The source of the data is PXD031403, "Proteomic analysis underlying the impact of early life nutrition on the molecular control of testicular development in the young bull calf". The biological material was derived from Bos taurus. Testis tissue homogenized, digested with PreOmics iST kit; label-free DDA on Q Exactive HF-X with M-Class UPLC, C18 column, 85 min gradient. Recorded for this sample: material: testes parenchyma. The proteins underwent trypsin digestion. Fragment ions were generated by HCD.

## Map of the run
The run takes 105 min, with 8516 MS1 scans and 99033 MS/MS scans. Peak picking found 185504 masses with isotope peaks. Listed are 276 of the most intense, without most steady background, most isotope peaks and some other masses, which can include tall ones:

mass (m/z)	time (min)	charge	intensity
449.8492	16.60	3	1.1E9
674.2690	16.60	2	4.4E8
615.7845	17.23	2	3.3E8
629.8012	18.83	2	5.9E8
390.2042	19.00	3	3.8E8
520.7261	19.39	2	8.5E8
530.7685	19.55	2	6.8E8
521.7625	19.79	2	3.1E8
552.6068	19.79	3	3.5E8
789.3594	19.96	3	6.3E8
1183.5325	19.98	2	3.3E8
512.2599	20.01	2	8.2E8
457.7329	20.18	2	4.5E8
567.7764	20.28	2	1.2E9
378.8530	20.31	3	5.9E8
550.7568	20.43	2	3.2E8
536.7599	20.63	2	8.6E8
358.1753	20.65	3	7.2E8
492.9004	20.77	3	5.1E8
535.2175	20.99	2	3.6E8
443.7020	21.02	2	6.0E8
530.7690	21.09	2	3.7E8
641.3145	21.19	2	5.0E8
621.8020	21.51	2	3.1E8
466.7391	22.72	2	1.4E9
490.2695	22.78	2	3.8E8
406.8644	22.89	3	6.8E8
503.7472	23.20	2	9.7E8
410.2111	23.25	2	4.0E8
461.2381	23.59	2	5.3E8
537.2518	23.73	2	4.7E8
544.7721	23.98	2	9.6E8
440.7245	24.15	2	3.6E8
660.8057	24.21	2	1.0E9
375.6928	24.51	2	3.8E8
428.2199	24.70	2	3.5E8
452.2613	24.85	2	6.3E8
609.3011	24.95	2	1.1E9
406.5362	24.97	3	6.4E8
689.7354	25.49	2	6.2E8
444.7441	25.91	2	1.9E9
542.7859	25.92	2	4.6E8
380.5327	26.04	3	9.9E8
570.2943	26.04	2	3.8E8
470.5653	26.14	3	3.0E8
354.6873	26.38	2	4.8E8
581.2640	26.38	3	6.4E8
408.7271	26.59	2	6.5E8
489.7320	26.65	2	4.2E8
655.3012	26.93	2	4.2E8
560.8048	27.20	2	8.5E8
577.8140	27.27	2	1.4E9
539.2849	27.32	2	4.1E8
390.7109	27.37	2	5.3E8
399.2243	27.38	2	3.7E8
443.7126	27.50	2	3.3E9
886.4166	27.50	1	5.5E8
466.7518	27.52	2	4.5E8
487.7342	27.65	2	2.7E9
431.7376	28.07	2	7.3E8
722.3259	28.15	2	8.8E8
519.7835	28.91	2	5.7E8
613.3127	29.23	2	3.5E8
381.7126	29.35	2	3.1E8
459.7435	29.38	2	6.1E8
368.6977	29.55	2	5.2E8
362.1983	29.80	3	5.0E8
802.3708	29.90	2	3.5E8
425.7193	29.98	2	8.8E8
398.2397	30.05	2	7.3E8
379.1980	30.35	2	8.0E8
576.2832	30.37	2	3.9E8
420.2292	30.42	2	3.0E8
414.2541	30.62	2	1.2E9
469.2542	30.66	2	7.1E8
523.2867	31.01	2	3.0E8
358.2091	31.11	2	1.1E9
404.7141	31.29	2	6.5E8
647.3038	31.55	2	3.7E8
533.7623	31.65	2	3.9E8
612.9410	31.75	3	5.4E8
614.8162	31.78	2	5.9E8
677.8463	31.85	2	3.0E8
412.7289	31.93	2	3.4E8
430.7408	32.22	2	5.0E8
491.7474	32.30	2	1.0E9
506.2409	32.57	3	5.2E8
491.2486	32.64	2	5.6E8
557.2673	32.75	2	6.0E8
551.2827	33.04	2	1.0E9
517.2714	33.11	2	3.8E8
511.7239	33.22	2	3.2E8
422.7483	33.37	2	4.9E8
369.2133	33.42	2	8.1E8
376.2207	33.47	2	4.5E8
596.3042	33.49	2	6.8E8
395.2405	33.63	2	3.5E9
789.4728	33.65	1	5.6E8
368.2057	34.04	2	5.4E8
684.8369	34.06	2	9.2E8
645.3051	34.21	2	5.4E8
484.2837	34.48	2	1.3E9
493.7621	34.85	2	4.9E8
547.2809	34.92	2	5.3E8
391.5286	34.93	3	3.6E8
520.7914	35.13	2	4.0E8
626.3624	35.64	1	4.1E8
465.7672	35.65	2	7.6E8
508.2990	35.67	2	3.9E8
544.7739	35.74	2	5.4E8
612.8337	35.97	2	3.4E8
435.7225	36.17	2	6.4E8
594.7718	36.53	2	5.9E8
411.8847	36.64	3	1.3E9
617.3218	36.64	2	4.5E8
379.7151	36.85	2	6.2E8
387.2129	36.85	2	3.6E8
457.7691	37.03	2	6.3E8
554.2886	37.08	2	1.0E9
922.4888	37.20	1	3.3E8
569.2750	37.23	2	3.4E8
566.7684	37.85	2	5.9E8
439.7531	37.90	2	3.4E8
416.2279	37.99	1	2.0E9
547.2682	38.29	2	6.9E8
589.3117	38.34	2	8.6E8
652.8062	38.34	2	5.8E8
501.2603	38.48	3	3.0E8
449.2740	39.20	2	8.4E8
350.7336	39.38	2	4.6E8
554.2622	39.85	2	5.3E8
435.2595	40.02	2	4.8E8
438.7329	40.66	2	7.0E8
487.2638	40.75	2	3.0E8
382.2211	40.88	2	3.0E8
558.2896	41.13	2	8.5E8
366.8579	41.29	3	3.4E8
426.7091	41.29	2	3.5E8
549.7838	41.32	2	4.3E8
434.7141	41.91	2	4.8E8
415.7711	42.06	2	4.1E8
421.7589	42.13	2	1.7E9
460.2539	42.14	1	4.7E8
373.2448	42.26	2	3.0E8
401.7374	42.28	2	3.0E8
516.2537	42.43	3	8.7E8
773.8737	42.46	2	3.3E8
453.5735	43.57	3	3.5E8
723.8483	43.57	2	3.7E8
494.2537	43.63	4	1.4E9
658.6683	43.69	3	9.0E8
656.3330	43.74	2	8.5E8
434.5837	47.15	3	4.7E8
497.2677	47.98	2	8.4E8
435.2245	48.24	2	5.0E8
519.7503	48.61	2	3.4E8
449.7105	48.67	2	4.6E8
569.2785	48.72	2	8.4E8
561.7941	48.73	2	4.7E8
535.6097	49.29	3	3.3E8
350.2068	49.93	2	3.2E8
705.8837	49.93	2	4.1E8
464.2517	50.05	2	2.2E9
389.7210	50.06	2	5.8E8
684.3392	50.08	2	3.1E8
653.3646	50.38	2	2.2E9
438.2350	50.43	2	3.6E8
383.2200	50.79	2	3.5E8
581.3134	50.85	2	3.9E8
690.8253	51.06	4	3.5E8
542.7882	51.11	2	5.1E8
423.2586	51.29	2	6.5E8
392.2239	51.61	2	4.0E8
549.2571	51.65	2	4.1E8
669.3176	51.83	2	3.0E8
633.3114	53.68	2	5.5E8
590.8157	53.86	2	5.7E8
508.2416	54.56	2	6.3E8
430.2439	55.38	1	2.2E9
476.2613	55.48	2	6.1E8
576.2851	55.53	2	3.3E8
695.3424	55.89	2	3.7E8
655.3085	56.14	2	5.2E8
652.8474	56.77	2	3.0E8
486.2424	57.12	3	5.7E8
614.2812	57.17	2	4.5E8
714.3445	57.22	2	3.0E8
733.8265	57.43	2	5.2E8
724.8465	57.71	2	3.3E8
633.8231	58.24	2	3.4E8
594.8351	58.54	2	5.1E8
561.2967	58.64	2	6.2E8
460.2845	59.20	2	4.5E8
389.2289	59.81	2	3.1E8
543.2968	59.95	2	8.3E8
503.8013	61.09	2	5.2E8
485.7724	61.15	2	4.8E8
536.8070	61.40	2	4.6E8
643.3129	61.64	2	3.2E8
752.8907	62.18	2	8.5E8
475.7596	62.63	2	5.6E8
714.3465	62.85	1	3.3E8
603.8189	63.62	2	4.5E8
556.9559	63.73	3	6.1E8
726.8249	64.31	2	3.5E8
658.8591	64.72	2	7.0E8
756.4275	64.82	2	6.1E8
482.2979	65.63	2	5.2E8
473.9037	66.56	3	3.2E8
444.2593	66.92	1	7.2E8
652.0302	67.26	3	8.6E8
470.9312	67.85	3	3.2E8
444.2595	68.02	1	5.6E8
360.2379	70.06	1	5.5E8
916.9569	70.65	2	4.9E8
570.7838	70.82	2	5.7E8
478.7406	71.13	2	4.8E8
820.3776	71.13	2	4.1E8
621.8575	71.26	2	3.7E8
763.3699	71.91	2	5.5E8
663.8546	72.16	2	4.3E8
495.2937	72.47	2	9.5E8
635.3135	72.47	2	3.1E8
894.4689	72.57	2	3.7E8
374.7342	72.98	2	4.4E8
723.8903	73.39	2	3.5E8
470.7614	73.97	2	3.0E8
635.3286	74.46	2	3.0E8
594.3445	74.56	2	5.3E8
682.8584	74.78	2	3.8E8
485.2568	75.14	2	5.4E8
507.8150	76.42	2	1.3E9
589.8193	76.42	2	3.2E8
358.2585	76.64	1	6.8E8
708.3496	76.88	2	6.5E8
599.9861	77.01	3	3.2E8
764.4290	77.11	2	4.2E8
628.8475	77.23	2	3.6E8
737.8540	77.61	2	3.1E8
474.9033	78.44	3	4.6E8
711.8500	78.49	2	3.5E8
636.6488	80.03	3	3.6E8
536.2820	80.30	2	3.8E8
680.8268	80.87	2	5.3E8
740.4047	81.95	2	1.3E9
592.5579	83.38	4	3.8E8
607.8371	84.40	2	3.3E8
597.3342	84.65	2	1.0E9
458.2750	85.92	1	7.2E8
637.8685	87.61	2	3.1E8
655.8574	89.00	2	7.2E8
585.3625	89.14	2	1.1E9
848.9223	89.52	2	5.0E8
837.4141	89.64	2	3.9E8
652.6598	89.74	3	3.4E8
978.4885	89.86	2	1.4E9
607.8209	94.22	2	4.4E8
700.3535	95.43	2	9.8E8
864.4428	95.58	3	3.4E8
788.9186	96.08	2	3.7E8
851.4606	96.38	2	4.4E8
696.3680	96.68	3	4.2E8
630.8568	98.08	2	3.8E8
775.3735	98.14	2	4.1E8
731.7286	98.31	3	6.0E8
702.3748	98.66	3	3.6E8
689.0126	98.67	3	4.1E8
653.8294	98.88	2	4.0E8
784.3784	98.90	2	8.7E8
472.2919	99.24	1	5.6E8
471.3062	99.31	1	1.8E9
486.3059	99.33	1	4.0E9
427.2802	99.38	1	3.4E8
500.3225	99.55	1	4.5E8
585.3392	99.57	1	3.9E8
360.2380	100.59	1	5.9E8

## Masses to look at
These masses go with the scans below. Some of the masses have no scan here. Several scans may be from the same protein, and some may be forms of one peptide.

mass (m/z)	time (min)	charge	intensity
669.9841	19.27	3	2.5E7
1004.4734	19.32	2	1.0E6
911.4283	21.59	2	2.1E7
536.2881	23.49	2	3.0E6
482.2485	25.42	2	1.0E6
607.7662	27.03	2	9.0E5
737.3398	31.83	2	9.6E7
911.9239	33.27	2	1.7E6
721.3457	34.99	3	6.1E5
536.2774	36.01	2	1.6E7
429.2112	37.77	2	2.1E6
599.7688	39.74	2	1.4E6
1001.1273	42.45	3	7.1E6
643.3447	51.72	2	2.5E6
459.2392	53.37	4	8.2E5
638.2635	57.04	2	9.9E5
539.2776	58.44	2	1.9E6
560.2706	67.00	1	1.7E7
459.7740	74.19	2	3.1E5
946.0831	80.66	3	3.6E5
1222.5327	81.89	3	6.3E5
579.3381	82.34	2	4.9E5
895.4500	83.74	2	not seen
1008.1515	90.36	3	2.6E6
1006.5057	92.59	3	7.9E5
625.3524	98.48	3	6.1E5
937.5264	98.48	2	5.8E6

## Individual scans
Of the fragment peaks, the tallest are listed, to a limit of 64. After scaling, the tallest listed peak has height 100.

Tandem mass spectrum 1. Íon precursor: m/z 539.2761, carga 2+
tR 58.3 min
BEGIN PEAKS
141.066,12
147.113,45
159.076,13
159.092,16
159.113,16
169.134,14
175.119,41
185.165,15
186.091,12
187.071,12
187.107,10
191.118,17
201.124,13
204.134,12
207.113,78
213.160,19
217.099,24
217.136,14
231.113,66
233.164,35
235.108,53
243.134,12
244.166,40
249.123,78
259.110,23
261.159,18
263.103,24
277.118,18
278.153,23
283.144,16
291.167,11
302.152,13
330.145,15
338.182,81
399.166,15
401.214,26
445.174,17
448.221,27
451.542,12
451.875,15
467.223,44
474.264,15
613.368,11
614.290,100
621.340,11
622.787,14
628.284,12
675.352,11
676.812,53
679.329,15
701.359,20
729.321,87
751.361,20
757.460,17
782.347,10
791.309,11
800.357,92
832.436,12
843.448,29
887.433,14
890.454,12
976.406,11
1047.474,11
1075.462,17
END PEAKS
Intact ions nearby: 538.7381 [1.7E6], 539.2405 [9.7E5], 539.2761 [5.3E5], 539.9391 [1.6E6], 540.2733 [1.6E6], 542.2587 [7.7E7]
Sequence: SFEELEVPK 0.90
From: Phosphorylase b kinase regulatory subunit (PHKB, A0ABI0NWX5)
Annotation: 147.113 y1, 207.113 a2, 217.099 b2-H2O, 235.108 b2, 244.166 y2, 843.448 y7
Probable second peptide in the scan: EFADFEYR/2 at m/z 538.74, with 175.119 y1, 277.118 b2, 338.182 y2, 467.223 y3, 614.290 y4, 729.321 y5, 800.357 y6

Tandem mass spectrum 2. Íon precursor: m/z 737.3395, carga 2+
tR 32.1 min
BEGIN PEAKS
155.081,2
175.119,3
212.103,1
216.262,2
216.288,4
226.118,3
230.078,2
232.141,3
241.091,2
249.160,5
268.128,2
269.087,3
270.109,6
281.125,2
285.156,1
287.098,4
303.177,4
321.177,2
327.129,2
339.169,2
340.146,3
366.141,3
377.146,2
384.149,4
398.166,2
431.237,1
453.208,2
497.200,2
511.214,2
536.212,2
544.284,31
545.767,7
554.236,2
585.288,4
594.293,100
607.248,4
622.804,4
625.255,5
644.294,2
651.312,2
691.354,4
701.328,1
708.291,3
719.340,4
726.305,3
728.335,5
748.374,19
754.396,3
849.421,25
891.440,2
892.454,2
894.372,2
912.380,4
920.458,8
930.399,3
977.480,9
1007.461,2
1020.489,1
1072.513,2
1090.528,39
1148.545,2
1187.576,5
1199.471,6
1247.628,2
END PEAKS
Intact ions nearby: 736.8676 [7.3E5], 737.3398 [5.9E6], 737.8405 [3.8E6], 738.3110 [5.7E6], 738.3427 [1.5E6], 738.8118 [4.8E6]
Sequence: GDGGPP[Oxidation]GATGFP[Oxidation]GAAGR 0.90
From: Collagen alpha-2(I) chain (COL1A2, P02465)
Annotation: 155.081 internal GP, 175.119 y1, 212.103 internal GGP, 230.078 b3, 232.141 y2, 268.128 internal GPP[Oxidation], 269.087 b4-H2O, 287.098 b4, 303.177 y3, 327.129 internal DGGP, 339.169 internal PP[Oxidation]GA, 366.141 b5-H2O, 384.149 b5, 431.237 y5, 497.200 b6, 536.212 b7-H2O, 544.284 y6, 545.767 y12 2+, 585.288 y13-H2O 2+, 594.293 y13 2+, 607.248 b8-H2O, 622.804 y14 2+, 625.255 b8, 651.312 y15 2+, 691.354 y7, 708.291 b9-H2O, 726.305 b9, 728.335 p-H2O 2+, 748.374 y8, 849.421 y9, 912.380 b11-H2O, 920.458 y10, 930.399 b11, 977.480 y11, 1072.513 y12-H2O, 1090.528 y12, 1187.576 y13

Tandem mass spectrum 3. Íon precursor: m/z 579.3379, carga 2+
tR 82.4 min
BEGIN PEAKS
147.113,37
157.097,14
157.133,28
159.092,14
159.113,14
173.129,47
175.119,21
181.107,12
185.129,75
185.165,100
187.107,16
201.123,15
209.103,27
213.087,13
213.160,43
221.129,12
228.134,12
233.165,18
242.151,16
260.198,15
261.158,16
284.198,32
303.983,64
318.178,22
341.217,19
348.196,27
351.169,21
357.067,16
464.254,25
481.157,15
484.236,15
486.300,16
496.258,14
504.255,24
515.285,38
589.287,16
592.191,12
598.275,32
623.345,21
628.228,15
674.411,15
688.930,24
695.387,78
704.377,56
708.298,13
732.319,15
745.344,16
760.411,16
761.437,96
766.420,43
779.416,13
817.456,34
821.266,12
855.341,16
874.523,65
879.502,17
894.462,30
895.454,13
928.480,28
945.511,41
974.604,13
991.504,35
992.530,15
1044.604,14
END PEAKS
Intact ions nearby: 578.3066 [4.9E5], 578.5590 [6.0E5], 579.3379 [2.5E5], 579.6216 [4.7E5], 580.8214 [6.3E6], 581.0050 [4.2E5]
Sequence: VLQISLWGNK 0.99
From: Damage-control phosphatase ARMT1 (ARMT1, A3KMX8)
Annotation: 147.113 y1, 159.092 immonium W, 185.165 a2, 213.160 b2, 261.158 y2, 318.178 y3, 341.217 b3, 464.254 y8-H2O 2+, 504.255 y4, 704.377 y6, 817.456 y7, 879.502 b8-H2O, 928.480 y8-NH3, 945.511 y8
Probable second peptide in the scan: LAVISATEILK/2 at m/z 579.36, with 185.129 b2, 260.198 y2, 284.198 b3, 674.411 y6, 761.437 y7, 874.523 y8

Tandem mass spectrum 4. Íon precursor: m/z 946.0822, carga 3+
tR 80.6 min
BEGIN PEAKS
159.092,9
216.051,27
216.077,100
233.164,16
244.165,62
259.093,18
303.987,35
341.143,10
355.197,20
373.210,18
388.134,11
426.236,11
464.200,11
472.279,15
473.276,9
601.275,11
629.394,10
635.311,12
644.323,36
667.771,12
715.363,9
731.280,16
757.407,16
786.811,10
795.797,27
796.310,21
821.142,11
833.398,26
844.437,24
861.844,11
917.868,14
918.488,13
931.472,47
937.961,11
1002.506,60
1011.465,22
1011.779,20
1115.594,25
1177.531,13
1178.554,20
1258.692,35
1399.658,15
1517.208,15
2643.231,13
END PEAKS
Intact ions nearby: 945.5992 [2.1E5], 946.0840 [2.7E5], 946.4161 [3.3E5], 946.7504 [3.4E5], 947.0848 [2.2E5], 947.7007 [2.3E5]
Sequence: GAESEDAREEEEEEMLASSIGDVEPK 0.90
From: Bucentaur-2 (BCNT2, A0AAF7AHM4)
Annotation: 244.165 y2, 259.093 internal EE, 355.197 y3-H2O, 373.210 y3, 388.134 internal EEE, 464.200 b9-H2O 2+, 472.279 y4, 644.323 y6, 731.280 b13 2+, 757.407 y7, 795.797 b14 2+, 844.437 y8, 917.868 b16 2+, 931.472 y9, 1002.506 y10, 1115.594 y11

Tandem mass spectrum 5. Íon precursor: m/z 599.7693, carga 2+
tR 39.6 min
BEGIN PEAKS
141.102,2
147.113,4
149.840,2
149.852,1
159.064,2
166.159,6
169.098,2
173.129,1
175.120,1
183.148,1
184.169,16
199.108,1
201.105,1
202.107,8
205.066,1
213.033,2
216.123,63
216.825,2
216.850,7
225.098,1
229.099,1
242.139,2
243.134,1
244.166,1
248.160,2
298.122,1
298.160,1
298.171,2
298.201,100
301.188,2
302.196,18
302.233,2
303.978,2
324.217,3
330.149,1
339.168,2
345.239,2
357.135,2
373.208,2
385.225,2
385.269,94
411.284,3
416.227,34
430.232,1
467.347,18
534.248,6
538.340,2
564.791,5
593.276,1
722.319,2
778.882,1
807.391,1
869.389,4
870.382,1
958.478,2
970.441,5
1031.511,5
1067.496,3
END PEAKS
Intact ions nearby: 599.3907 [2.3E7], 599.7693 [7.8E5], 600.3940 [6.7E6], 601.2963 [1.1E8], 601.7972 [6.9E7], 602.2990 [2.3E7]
Sequence: MPTFESEETK 0.90
From: Striatin-3 (STRN3, A5D7H2)
Annotation: 147.113 y1, 201.105 a2, 229.099 b2, 248.160 y2, 330.149 b3, 534.248 y9 2+, 593.276 y5, 722.319 y6, 869.389 y7, 970.441 y8, 1067.496 y9

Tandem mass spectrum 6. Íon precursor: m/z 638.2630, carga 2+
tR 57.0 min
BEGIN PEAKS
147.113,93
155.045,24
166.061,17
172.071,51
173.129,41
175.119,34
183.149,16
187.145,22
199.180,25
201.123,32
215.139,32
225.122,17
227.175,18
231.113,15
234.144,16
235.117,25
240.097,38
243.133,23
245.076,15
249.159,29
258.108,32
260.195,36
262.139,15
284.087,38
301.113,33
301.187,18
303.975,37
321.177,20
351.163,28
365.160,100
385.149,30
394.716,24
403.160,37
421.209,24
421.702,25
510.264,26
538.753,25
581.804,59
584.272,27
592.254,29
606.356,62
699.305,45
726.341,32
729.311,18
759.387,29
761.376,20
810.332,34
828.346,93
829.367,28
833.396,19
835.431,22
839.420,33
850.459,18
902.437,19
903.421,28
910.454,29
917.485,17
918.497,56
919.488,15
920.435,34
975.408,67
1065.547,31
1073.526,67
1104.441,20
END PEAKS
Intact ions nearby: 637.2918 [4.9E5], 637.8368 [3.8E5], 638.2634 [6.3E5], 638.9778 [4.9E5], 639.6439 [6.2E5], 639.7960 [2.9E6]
Sequence: none found
A peptide near this m/z would explain some peaks: HEMPPHIYAITDTAYR/3 at m/z 638.98, with 175.119 y1, 510.264 y4, 592.254 b5, 726.341 y6, 729.311 b6, 839.420 y7, 1073.526 y9

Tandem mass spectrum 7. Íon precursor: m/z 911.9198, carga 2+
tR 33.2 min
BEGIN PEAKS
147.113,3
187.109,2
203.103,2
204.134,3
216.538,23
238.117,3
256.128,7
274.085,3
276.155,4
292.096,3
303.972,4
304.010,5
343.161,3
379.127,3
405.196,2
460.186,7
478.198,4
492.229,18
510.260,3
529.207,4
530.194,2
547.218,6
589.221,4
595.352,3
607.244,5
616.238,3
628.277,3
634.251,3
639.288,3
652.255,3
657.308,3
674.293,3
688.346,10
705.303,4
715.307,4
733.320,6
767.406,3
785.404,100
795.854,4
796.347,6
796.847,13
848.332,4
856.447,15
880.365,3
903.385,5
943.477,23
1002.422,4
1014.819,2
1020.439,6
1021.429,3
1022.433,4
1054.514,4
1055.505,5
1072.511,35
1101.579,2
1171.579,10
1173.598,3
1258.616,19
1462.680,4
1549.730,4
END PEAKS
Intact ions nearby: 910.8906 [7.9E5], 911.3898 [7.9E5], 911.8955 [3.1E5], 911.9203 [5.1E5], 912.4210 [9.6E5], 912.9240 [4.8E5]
Sequence: SSVSGM[Oxidation]SVESAPPVSEEK 0.75; or none of these 0.25
Annotation: 147.113 y1, 187.109 internal SV, 256.128 b3-H2O, 274.085 internal SGM[Oxidation]-H2O, 276.155 y2, 292.096 internal SGM[Oxidation], 343.161 b4-H2O, 379.127 internal SGM[Oxidation]S, 405.196 y3, 492.229 y4, 510.260 internal PPVSE, 547.218 b6-H2O, 634.251 b7-H2O, 652.255 b7, 688.346 y6, 733.320 b8-H2O, 767.406 y7-H2O, 785.404 y7, 856.447 y8, 880.365 b9, 943.477 y9, 1020.439 b11-H2O, 1054.514 y10-H2O, 1055.505 y10-NH3, 1072.511 y10, 1171.579 y11, 1258.616 y12, 1462.680 y14, 1549.730 y15

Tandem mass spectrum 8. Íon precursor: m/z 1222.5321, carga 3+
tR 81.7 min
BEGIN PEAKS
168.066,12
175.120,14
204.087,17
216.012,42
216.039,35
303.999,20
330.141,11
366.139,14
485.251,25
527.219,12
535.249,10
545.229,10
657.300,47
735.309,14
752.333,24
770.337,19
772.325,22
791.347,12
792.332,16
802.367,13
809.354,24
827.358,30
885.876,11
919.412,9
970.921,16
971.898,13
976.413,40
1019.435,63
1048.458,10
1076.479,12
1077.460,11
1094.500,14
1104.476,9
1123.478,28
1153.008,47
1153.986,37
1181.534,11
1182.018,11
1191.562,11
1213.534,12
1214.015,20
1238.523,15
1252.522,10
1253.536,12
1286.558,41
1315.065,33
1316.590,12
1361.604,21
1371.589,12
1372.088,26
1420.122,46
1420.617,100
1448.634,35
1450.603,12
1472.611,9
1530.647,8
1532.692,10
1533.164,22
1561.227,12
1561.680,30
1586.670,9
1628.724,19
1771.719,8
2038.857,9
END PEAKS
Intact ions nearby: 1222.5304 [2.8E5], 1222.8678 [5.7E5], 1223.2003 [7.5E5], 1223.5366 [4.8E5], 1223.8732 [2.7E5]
Sequence: GSQGSQGPAGPP[Oxidation]GPP[Oxidation]GPP[Oxidation]GPP[Oxidation]GPSGGGYEFGFDGDFYR 0.65; or none of these 0.35
From: Collagen alpha-2(I) chain (COL1A2, P02465), if the peptide is right
Annotation: 175.120 y1, 330.141 b4, 485.251 y3, 527.219 b6-H2O, 535.249 internal PP[Oxidation]GPP[Oxidation]G, 545.229 b6, 657.300 y5, 752.333 b9-H2O, 770.337 b9, 772.325 y6, 809.354 b10-H2O, 827.358 b10, 885.876 y16 2+, 919.412 y7, 970.921 y18 2+, 976.413 y8, 1019.435 y19 2+, 1076.479 b13-H2O, 1077.460 b13-NH3, 1094.500 b13, 1104.476 y21 2+, 1123.478 y9, 1153.008 y22 2+, 1191.562 b14, 1252.522 y10, 1253.536 y10 13C, 1286.558 y25 2+, 1315.065 y26 2+, 1361.604 b16, 1371.589 y27 2+, 1372.088 y27 2+ 13C, 1420.122 y28 2+, 1420.617 y28 2+ 13C, 1448.634 y29 2+, 1472.611 y12, 1532.692 y31 2+, 1586.670 y14, 1628.724 b19

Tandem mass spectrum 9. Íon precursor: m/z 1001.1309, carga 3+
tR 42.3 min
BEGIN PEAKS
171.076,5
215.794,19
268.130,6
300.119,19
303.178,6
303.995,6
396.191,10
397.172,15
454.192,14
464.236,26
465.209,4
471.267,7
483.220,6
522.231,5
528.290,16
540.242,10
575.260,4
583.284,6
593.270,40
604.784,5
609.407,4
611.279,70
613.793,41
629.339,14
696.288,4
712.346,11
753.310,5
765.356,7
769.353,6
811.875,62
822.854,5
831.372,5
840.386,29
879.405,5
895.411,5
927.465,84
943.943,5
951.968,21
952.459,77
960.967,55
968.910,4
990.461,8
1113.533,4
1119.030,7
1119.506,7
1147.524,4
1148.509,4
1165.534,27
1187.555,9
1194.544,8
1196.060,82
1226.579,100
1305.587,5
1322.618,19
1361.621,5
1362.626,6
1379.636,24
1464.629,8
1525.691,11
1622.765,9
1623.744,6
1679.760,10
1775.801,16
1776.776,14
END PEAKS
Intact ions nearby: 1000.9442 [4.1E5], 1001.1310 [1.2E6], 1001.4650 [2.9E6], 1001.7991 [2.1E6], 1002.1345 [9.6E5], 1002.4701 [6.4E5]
Sequence: GPP[Oxidation]GASGAPGPQGFQGPP[Oxidation]GEP[Oxidation]GEP[Oxidation]GQTGPAGAR 0.55; or GP[Oxidation]PGASGAPGPQGFQGPP[Oxidation]GEP[Oxidation]GEP[Oxidation]GQTGPAGAR 0.15; or none of these 0.30
From: Collagen alpha-2(I) chain (COL1A2, P02465), if the peptide is right
Annotation (top candidate): 171.076 internal P[Oxidation]G, 268.130 b3, 300.119 internal P[Oxidation]GE, 303.178 y3, 396.191 b5, 397.172 internal PP[Oxidation]GE, 464.236 y10 2+, 465.209 b6-H2O, 471.267 y5, 483.220 b6, 522.231 b7-H2O, 528.290 y6, 540.242 b7, 583.284 a8, 593.270 b8-H2O, 604.784 y13-H2O 2+, 611.279 b8, 613.793 y13 2+, 629.339 y7, 765.356 b10, 811.875 y17 2+, 840.386 y18 2+, 895.411 y19-H2O 2+, 927.465 y10, 990.461 b12, 1113.533 y12, 1147.524 y24 2+, 1196.060 y25 2+, 1226.579 y13, 1305.587 b15-NH3, 1322.618 b15, 1361.621 b16-H2O, 1362.626 b16-H2O 13C, 1379.636 b16, 1525.691 y16, 1679.760 y18, 1775.801 b20

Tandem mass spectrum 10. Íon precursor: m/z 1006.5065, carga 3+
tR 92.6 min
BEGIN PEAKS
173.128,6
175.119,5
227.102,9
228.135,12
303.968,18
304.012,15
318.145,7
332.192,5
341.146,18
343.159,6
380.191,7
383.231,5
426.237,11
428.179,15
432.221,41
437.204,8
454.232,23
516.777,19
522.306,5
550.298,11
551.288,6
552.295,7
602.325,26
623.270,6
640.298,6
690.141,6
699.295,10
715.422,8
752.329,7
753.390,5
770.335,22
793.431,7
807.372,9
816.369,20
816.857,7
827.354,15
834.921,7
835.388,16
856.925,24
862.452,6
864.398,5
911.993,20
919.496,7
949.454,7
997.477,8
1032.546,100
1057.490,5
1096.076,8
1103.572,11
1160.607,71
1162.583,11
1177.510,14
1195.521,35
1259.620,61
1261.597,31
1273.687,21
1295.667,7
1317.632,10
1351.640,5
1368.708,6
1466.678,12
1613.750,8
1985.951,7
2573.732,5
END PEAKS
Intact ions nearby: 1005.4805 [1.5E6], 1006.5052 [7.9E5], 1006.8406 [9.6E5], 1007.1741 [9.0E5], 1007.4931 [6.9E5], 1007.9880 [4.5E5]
Sequence: GPSGEP[Oxidation]GTAGPP[Oxidation]GTPGPQGLLGAP[Oxidation]GFLGLP[Oxidation]GSR 0.35; or none of these 0.65
From: Collagen alpha-2(I) chain (COL1A2, P02465), if the peptide is right
Annotation: 175.119 y1, 318.145 internal P[Oxidation]GF, 343.159 internal P[Oxidation]GTA, 380.191 internal PGPQ, 428.179 b5, 432.221 y4, 516.777 y10 2+, 550.298 internal PGPQGL, 552.295 y11 2+, 602.325 y6, 699.295 b8, 752.329 b9-H2O, 770.335 b9, 827.354 b10, 911.993 y19 2+, 919.496 y9, 1032.546 y10, 1096.076 y23 2+, 1103.572 y11, 1160.607 y12, 1177.510 b14-H2O, 1195.521 b14, 1273.687 y13, 1295.667 y28 2+, 1985.951 b23

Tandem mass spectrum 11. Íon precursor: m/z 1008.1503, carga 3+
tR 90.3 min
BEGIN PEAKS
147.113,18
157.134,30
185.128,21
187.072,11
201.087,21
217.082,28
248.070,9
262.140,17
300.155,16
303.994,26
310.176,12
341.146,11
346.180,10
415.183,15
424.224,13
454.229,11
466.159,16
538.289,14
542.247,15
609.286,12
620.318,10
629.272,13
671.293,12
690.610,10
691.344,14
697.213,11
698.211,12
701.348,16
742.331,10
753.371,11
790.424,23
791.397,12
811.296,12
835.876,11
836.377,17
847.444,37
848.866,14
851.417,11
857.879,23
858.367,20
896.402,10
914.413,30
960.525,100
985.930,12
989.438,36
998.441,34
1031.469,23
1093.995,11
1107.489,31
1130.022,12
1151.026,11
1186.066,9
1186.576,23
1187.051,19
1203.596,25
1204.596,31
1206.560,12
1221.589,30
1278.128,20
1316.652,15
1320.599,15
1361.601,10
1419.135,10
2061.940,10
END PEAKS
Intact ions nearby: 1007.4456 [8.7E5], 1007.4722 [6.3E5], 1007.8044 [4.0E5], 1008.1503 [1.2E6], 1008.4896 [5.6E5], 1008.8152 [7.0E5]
Sequence: unassigned

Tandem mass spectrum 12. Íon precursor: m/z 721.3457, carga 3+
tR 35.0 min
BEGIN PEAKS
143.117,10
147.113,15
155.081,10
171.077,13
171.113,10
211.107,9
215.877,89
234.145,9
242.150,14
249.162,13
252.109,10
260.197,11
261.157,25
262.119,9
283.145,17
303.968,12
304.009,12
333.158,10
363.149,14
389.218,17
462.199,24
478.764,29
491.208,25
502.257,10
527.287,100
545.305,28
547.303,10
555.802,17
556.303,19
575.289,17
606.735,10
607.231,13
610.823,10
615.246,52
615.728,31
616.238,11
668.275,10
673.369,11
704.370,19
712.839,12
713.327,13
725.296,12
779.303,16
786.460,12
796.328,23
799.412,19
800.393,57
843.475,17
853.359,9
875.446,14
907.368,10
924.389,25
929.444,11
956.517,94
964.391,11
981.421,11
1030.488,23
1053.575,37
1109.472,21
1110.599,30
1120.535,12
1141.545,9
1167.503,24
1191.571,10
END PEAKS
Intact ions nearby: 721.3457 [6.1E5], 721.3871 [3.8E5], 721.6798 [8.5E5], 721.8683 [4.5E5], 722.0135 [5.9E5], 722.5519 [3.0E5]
Sequence: GAP[Oxidation]GPDGNNGAQGPP[Oxidation]GLQGVQGGK 0.60; or GAPGP[Oxidation]DGNNGAQGPP[Oxidation]GLQGVQGGK 0.15; or none of these 0.25
From: Collagen alpha-2(I) chain (COL1A2, P02465), if the peptide is right
Annotation (top candidate): 143.117 internal GL-CO, 147.113 y1, 155.081 internal GP, 171.077 internal P[Oxidation]G, 171.113 internal GL, 242.150 internal LQ, 261.157 y3, 389.218 y4, 478.764 y10 2+, 527.287 y11 2+, 545.305 y6, 555.802 y12 2+, 556.303 y12 2+ 13C, 673.369 y7, 779.303 b9-NH3, 786.460 y8, 796.328 b9, 843.475 y9, 853.359 b10, 907.368 b11-NH3, 924.389 b11, 956.517 y10, 1053.575 y11, 1109.472 b13, 1110.599 y12

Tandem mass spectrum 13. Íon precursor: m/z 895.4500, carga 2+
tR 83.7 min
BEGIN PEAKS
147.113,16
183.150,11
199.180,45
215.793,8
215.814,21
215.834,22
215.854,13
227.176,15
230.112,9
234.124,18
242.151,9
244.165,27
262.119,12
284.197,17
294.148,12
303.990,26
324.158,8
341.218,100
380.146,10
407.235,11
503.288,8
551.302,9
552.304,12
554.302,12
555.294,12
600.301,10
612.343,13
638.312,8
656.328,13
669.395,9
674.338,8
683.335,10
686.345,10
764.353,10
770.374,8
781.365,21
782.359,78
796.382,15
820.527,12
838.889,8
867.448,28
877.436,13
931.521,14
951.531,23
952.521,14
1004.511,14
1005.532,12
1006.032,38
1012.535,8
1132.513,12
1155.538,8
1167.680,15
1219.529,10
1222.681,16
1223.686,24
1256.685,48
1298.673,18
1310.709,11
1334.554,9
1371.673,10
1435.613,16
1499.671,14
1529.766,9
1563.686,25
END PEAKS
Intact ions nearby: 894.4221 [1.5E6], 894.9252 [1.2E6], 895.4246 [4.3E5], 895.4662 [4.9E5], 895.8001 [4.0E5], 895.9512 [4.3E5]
Sequence: unassigned
A peptide near this m/z would explain some peaks: AASTTELPPEYLTSPLSQQSQLPPK/3 at m/z 895.13, with 147.113 y1, 230.112 b3, 244.165 y2, 341.218 y3, 669.395 y6, 674.338 b7, 1222.681 y11

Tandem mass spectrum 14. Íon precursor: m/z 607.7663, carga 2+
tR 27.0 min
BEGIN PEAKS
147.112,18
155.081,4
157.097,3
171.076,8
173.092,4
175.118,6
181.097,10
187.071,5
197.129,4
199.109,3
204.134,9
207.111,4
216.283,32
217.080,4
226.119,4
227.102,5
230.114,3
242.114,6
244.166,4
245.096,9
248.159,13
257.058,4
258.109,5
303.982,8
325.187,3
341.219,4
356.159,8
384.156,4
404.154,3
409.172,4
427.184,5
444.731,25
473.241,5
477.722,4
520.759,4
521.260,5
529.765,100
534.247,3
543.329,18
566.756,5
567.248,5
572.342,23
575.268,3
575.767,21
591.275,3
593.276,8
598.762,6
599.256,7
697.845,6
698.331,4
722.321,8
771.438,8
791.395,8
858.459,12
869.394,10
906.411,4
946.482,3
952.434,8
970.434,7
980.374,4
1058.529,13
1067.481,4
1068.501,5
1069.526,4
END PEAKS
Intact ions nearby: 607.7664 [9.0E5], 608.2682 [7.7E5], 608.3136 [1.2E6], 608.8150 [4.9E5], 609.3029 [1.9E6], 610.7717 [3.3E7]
Relative to scan 5, this peptide measures about 15.99 Da heavier. The peaks in common include scan 5's y1, y2, y5, y6, y7, y8, y9 and y9 2+. Shifted by that mass: scan 5's b2 to 245.096.
Sequence: M[Oxidation]PTFESEETK 0.99
From: Striatin-3 (STRN3, A5D7H2)
Annotation: 147.112 y1, 181.097 b2-CH4SO, 245.096 b2, 248.159 y2, 534.247 y9 2+, 575.268 y5-H2O, 575.767 p-CH4SO 2+, 593.276 y5, 598.762 p-H2O 2+, 599.256 p-NH3 2+, 722.321 y6, 869.394 y7, 952.434 y8-H2O, 970.434 y8, 1067.481 y9

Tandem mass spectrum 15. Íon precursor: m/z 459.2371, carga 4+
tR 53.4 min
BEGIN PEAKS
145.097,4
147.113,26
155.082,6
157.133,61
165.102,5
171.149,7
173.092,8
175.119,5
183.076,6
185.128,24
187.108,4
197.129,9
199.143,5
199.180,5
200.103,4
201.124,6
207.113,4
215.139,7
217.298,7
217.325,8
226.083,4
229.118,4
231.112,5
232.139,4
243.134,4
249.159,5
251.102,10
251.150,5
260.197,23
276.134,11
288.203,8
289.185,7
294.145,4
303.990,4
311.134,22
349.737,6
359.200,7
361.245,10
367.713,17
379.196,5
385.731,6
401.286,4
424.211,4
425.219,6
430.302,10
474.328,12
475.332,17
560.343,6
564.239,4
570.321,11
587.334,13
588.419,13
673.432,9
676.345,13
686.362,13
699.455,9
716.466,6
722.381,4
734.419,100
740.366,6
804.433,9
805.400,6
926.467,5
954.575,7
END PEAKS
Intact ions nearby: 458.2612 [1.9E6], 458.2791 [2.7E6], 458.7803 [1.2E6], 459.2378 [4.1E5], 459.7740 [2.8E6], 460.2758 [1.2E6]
Sequence: IDYAPEFHQRPGYLK 0.90
From: YTH domain-containing family protein (YTHDC1, A0AAA9SXG0)
Annotation: 147.113 y1, 201.124 a2, 229.118 b2, 260.197 y2, 686.362 y11 2+

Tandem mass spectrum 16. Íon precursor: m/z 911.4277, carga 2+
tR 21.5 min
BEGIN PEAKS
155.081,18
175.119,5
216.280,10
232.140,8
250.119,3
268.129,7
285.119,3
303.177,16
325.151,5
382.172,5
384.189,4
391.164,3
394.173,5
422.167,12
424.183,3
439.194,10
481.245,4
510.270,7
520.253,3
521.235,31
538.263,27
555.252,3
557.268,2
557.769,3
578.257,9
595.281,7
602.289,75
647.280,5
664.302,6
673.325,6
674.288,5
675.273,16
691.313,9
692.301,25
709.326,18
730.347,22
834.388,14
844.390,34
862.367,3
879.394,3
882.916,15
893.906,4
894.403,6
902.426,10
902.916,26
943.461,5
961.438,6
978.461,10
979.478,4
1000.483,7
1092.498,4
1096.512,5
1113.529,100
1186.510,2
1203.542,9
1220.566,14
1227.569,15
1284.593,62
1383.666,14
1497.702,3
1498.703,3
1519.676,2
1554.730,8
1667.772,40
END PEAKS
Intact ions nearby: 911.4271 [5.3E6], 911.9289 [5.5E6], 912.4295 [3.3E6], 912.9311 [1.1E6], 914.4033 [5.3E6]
Sequence: GPP[Oxidation]GNVGNP[Oxidation]GVNGAP[Oxidation]GEAGR 0.75; or none of these 0.25
From: Collagen alpha-2(I) chain (COL1A2, P02465), if the peptide is right
Annotation: 155.081 b2, 175.119 y1, 232.140 y2, 250.119 b3-H2O, 268.129 b3, 285.119 internal P[Oxidation]GN, 303.177 y3, 325.151 b4, 382.172 internal PP[Oxidation]GN, 384.189 internal P[Oxidation]GNV, 422.167 b5-NH3, 439.194 b5, 510.270 a6, 520.253 b6-H2O, 521.235 b6-NH3, 538.263 b6, 555.252 internal P[Oxidation]GNVGN, 557.268 y12 2+, 557.769 y12 2+ 13C, 578.257 b7-NH3, 595.281 b7, 602.289 y6, 673.325 y7, 691.313 b8-H2O, 692.301 b8-NH3, 709.326 b8, 730.347 y8, 834.388 y18 2+, 844.390 y9, 862.367 b10-NH3, 879.394 b10, 882.916 y19 2+, 902.426 p-H2O 2+, 902.916 p-NH3 2+, 943.461 y10, 961.438 b11-NH3, 978.461 b11, 1000.483 y11, 1092.498 b12, 1113.529 y12, 1203.542 b14-NH3, 1220.566 b14, 1227.569 y13, 1284.593 y14, 1383.666 y15, 1497.702 y16, 1498.703 y16 13C, 1519.676 b17, 1554.730 y17, 1667.772 y18

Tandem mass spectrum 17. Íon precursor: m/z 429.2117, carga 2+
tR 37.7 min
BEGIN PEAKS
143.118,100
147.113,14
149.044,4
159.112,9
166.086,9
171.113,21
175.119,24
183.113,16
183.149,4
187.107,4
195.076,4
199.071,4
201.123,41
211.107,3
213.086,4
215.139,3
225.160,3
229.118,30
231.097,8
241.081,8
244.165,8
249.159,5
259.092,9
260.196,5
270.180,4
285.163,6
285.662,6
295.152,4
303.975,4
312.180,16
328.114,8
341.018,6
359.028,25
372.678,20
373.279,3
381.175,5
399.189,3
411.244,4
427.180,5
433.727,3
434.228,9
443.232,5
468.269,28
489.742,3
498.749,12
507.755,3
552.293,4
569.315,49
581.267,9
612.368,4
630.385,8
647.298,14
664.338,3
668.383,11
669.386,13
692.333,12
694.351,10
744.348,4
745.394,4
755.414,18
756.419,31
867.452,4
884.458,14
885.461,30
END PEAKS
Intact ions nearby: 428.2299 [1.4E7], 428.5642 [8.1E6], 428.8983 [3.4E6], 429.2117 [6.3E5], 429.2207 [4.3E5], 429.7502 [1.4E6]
Sequence: YLRDSGF 0.90
From: Profilin-2 (PFN2, Q09430)
Annotation: 166.086 y1, 249.159 a2, 581.267 y5, 664.338 a6, 692.333 b6, 694.351 y6
Probable second peptide in the scan: GIVEESVTGVHR/3 at m/z 428.23, with 171.113 b2, 175.119 y1, 270.180 b3, 312.180 y2, 411.244 y3, 468.269 y4, 569.315 y5, 668.383 y6, 755.414 y7, 884.458 y8

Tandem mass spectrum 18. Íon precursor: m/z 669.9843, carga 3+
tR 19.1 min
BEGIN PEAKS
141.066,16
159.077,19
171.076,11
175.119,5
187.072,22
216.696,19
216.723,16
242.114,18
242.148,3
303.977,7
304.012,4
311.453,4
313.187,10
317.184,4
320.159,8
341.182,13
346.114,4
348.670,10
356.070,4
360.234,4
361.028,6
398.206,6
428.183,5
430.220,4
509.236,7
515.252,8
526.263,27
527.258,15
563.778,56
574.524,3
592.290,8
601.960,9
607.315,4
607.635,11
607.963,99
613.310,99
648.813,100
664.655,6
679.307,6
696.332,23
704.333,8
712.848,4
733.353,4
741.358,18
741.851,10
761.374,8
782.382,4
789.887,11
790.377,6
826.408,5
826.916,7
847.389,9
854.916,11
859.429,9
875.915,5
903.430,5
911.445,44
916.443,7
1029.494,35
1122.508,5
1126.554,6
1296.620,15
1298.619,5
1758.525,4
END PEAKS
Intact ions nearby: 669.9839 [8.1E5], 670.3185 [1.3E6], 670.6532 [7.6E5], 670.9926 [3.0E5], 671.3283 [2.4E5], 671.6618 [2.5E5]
Sequence: GEP[Oxidation]GAVGQP[Oxidation]GPP[Oxidation]GPSGEEGKR 0.90
From: Collagen alpha-2(I) chain (COL1A2, P02465)
Annotation: 159.077 a2, 171.076 internal P[Oxidation]G, 175.119 y1, 187.072 b2, 242.114 internal QP[Oxidation], 341.182 internal P[Oxidation]GAV, 360.234 y3, 398.206 internal VGQP[Oxidation], 428.183 b5, 430.220 y8 2+, 509.236 b6-H2O, 515.252 y10 2+, 526.263 internal P[Oxidation]GAVGQ, 563.778 y11 2+, 592.290 y12 2+, 607.963 y19 3+, 648.813 y13 2+, 704.333 y14-NH3 2+, 712.848 y14 2+, 741.358 y15 2+, 782.382 y16-NH3 2+, 826.408 y17 2+, 826.916 y17 2+ 13C, 854.916 y18 2+, 859.429 y8, 911.445 y19 2+, 916.443 y9, 1029.494 y10, 1126.554 y11, 1296.620 y13

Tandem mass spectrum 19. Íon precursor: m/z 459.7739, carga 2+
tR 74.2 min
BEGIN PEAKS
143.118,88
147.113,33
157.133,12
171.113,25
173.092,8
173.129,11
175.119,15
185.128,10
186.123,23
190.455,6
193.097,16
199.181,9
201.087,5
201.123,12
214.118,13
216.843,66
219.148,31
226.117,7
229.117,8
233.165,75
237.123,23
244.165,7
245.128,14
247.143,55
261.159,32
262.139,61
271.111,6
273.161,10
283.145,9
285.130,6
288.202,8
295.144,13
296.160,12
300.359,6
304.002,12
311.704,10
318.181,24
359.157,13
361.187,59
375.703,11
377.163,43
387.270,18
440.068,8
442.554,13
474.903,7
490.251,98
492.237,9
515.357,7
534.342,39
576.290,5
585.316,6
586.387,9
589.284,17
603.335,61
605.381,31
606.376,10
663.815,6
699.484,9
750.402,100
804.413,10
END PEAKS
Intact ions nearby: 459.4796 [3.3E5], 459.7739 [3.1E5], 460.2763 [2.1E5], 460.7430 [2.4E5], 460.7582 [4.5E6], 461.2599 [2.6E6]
Sequence: EALAFVIR 0.90
From: Pescadillo homolog (PES1, E1BM72)
Annotation: 173.092 a2, 175.119 y1, 201.087 b2, 288.202 y2, 296.160 b3-H2O, 387.270 y3, 534.342 y4, 605.381 y5
Probable second peptide in the scan: GLFIIDDK/2 at m/z 460.76, with 147.113 y1, 171.113 b2, 262.139 y2, 318.181 b3, 490.251 y4, 603.335 y5, 750.402 y6

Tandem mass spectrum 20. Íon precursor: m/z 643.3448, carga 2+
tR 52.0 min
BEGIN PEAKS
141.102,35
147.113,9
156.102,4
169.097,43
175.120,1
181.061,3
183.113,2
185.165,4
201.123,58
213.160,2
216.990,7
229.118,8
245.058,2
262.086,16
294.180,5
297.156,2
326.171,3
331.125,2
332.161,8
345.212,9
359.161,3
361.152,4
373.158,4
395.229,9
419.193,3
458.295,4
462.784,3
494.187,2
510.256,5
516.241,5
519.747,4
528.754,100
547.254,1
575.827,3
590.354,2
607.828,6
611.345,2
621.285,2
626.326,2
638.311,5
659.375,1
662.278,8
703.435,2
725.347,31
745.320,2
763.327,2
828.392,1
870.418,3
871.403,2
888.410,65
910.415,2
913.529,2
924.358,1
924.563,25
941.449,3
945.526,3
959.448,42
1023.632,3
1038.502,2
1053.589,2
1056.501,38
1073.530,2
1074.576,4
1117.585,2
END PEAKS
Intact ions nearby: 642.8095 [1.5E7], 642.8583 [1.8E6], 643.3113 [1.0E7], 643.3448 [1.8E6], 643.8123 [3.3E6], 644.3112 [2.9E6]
Sequence: APGM[Oxidation]DQLVLPTK 0.99
From: Mitochondrial amidoxime reducing component 2 (MTARC2, Q1LZH1)
Annotation: 141.102 a2, 147.113 y1, 169.097 b2, 345.212 y3, 373.158 b4, 458.295 y4, 575.827 y11-CH4SO 2+, 607.828 y11 2+, 611.345 p-CH4SO 2+, 828.392 b8, 913.529 y8, 1053.589 y10-CH4SO, 1117.585 y10
Probable second peptide in the scan: DIPAYSQDTFK/2 at m/z 642.81, with 229.118 b2, 294.180 y2, 326.171 b3, 395.229 y3, 510.256 y4, 638.311 y5, 725.347 y6, 888.410 y7, 959.448 y8, 1056.501 y9

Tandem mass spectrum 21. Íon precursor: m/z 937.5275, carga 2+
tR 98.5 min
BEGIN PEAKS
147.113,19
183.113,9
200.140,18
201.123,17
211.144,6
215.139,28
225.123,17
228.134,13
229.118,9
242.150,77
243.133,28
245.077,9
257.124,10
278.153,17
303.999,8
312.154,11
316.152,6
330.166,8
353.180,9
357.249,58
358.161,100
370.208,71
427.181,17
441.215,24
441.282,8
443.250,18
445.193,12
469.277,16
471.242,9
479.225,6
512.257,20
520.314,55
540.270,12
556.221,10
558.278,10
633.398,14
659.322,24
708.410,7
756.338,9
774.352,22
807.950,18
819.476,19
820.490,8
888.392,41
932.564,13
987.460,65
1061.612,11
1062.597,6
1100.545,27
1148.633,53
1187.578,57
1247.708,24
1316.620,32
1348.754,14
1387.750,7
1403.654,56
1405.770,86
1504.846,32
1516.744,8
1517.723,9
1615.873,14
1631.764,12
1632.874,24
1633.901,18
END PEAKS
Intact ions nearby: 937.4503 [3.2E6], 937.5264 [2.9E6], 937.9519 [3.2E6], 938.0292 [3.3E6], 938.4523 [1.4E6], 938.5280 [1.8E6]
Sequence: LQQVGTVSELWIYPIK 0.99
From: Mitochondrial amidoxime reducing component 2 (MTARC2, Q1LZH1)
Annotation: 147.113 y1, 183.113 internal TV-H2O, 200.140 internal QV-CO, 201.123 internal TV, 211.144 internal PI, 215.139 internal EL-CO, 225.123 b2-NH3, 228.134 internal QV, 242.150 b2, 243.133 internal EL, 257.124 internal QQ, 312.154 internal SEL-H2O, 316.152 internal VSE, 330.166 internal SEL, 353.180 b3-NH3, 357.249 y3, 370.208 b3, 441.282 a4, 469.277 b4, 520.314 y4, 633.398 y5, 708.410 b7-H2O, 807.950 y14-H2O 2+, 819.476 y6, 932.564 y7, 1061.612 y8, 1148.633 y9, 1247.708 y10, 1348.754 y11, 1387.750 y12-H2O, 1405.770 y12, 1504.846 y13, 1615.873 y14-NH3

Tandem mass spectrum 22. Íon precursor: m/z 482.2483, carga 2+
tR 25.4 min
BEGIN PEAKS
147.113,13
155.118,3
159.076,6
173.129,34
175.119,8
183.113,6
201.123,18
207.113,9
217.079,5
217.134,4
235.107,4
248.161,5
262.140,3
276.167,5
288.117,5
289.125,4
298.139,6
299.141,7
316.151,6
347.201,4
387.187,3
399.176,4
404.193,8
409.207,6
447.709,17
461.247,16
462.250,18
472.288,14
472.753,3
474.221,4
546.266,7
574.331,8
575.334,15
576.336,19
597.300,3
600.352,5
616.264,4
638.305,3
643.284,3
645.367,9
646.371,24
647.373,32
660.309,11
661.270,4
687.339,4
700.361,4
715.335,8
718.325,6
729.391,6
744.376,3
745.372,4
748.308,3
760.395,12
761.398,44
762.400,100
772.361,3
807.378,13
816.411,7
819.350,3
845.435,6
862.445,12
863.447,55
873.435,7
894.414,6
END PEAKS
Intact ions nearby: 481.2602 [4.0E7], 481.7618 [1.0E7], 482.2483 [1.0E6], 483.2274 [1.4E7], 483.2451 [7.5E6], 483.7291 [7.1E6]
Sequence: FSEQPVTR 0.90
From: GTPase IMAP family member 8 (GIMAP8, F1N555)
Annotation: 175.119 y1, 207.113 a2, 235.107 b2, 276.167 y2, 472.288 y4, 600.352 y5, 729.391 y6, 772.361 b7-NH3, 816.411 y7
Probable second peptide in the scan: ASFNHFDK/2 at m/z 483.23, with 147.113 y1, 159.076 b2, 262.140 y2, 409.207 y3, 546.266 y4, 660.309 y5, 807.378 y6, 894.414 y7

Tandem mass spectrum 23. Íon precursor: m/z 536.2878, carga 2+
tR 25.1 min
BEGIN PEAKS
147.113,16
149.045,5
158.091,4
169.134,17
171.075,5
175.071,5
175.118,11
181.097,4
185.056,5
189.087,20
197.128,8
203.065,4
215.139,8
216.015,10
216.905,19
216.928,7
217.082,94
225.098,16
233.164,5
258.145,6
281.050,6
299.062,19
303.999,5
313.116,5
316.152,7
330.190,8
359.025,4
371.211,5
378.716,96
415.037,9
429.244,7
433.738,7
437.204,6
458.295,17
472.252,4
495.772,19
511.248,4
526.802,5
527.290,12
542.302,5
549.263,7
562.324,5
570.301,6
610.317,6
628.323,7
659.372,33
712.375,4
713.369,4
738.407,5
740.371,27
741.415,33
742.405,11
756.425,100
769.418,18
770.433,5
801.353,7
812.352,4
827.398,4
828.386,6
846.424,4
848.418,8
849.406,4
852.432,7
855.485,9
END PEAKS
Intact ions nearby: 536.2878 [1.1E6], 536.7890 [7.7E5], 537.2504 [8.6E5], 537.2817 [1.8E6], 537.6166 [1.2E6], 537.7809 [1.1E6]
Sequence: SEVPPSTQVK 0.99
From: Bucentaur-2 (BCNT2, A0AAF7AHM4)
Annotation: 147.113 y1, 169.134 internal VP-CO, 189.087 a2, 197.128 internal VP, 217.082 b2, 316.152 b3, 330.190 y6 2+, 378.716 y7 2+, 511.248 internal PPSTQ, 562.324 y5, 610.317 internal PPSTQV, 659.372 y6, 756.425 y7

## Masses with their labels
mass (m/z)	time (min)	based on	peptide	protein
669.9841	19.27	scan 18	GEP[Oxidation]GAVGQP[Oxidation]GPP[Oxidation]GPSGEEGKR	COL1A2
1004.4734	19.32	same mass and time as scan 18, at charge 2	GEP[Oxidation]GAVGQP[Oxidation]GPP[Oxidation]GPSGEEGKR	COL1A2
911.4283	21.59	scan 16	GPP[Oxidation]GNVGNP[Oxidation]GVNGAP[Oxidation]GEAGR (uncertain)	COL1A2, if the peptide is right
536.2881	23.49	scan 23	SEVPPSTQVK	BCNT2
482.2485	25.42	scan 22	FSEQPVTR	GIMAP8
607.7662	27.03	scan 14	M[Oxidation]PTFESEETK	STRN3
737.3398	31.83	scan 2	GDGGPP[Oxidation]GATGFP[Oxidation]GAAGR	COL1A2
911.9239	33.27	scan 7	SSVSGM[Oxidation]SVESAPPVSEEK (uncertain)	-
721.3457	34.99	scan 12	GAP[Oxidation]GPDGNNGAQGPP[Oxidation]GLQGVQGGK (uncertain)	COL1A2, if the peptide is right
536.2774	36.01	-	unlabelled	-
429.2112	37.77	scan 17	YLRDSGF	PFN2
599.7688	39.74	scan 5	MPTFESEETK	STRN3
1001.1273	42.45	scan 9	GPP[Oxidation]GASGAPGPQGFQGPP[Oxidation]GEP[Oxidation]GEP[Oxidation]GQTGPAGAR (uncertain)	COL1A2, if the peptide is right
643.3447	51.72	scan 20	APGM[Oxidation]DQLVLPTK	MTARC2
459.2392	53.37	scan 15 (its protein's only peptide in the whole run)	IDYAPEFHQRPGYLK	YTHDC1 (rests on one peptide)
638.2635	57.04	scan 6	unlabelled	-
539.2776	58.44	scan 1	SFEELEVPK	PHKB
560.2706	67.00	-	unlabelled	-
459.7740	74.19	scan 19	EALAFVIR	PES1
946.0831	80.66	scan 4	GAESEDAREEEEEEMLASSIGDVEPK	BCNT2
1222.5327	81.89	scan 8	GSQGSQGPAGPP[Oxidation]GPP[Oxidation]GPP[Oxidation]GPP[Oxidation]GPSGGGYEFGFDGDFYR (uncertain)	COL1A2, if the peptide is right
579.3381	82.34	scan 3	VLQISLWGNK	ARMT1
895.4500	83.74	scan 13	unlabelled	-
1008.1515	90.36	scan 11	unlabelled	-
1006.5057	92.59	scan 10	GPSGEP[Oxidation]GTAGPP[Oxidation]GTPGPQGLLGAP[Oxidation]GFLGLP[Oxidation]GSR (only a guess)	COL1A2, if the peptide is right
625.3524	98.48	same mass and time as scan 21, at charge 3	LQQVGTVSELWIYPIK	MTARC2
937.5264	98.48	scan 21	LQQVGTVSELWIYPIK	MTARC2

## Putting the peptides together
- Scans 2 and 18: 2 peptides of Collagen alpha-2(I) chain (COL1A2, P02465). These scans cover residues 359-379 and 776-792 of its 1364 residues. Scans 8, 9, 10, 12 and 16 may belong here too.
- Scans 4 and 23: 2 peptides of Bucentaur-2 (BCNT2, A0AAF7AHM4). These scans cover residues 99-134 of its 680 residues.
- Scans 20 and 21: 2 peptides of Mitochondrial amidoxime reducing component 2 (MTARC2, Q1LZH1). These scans cover residues 51-66 and 127-138 of its 336 residues.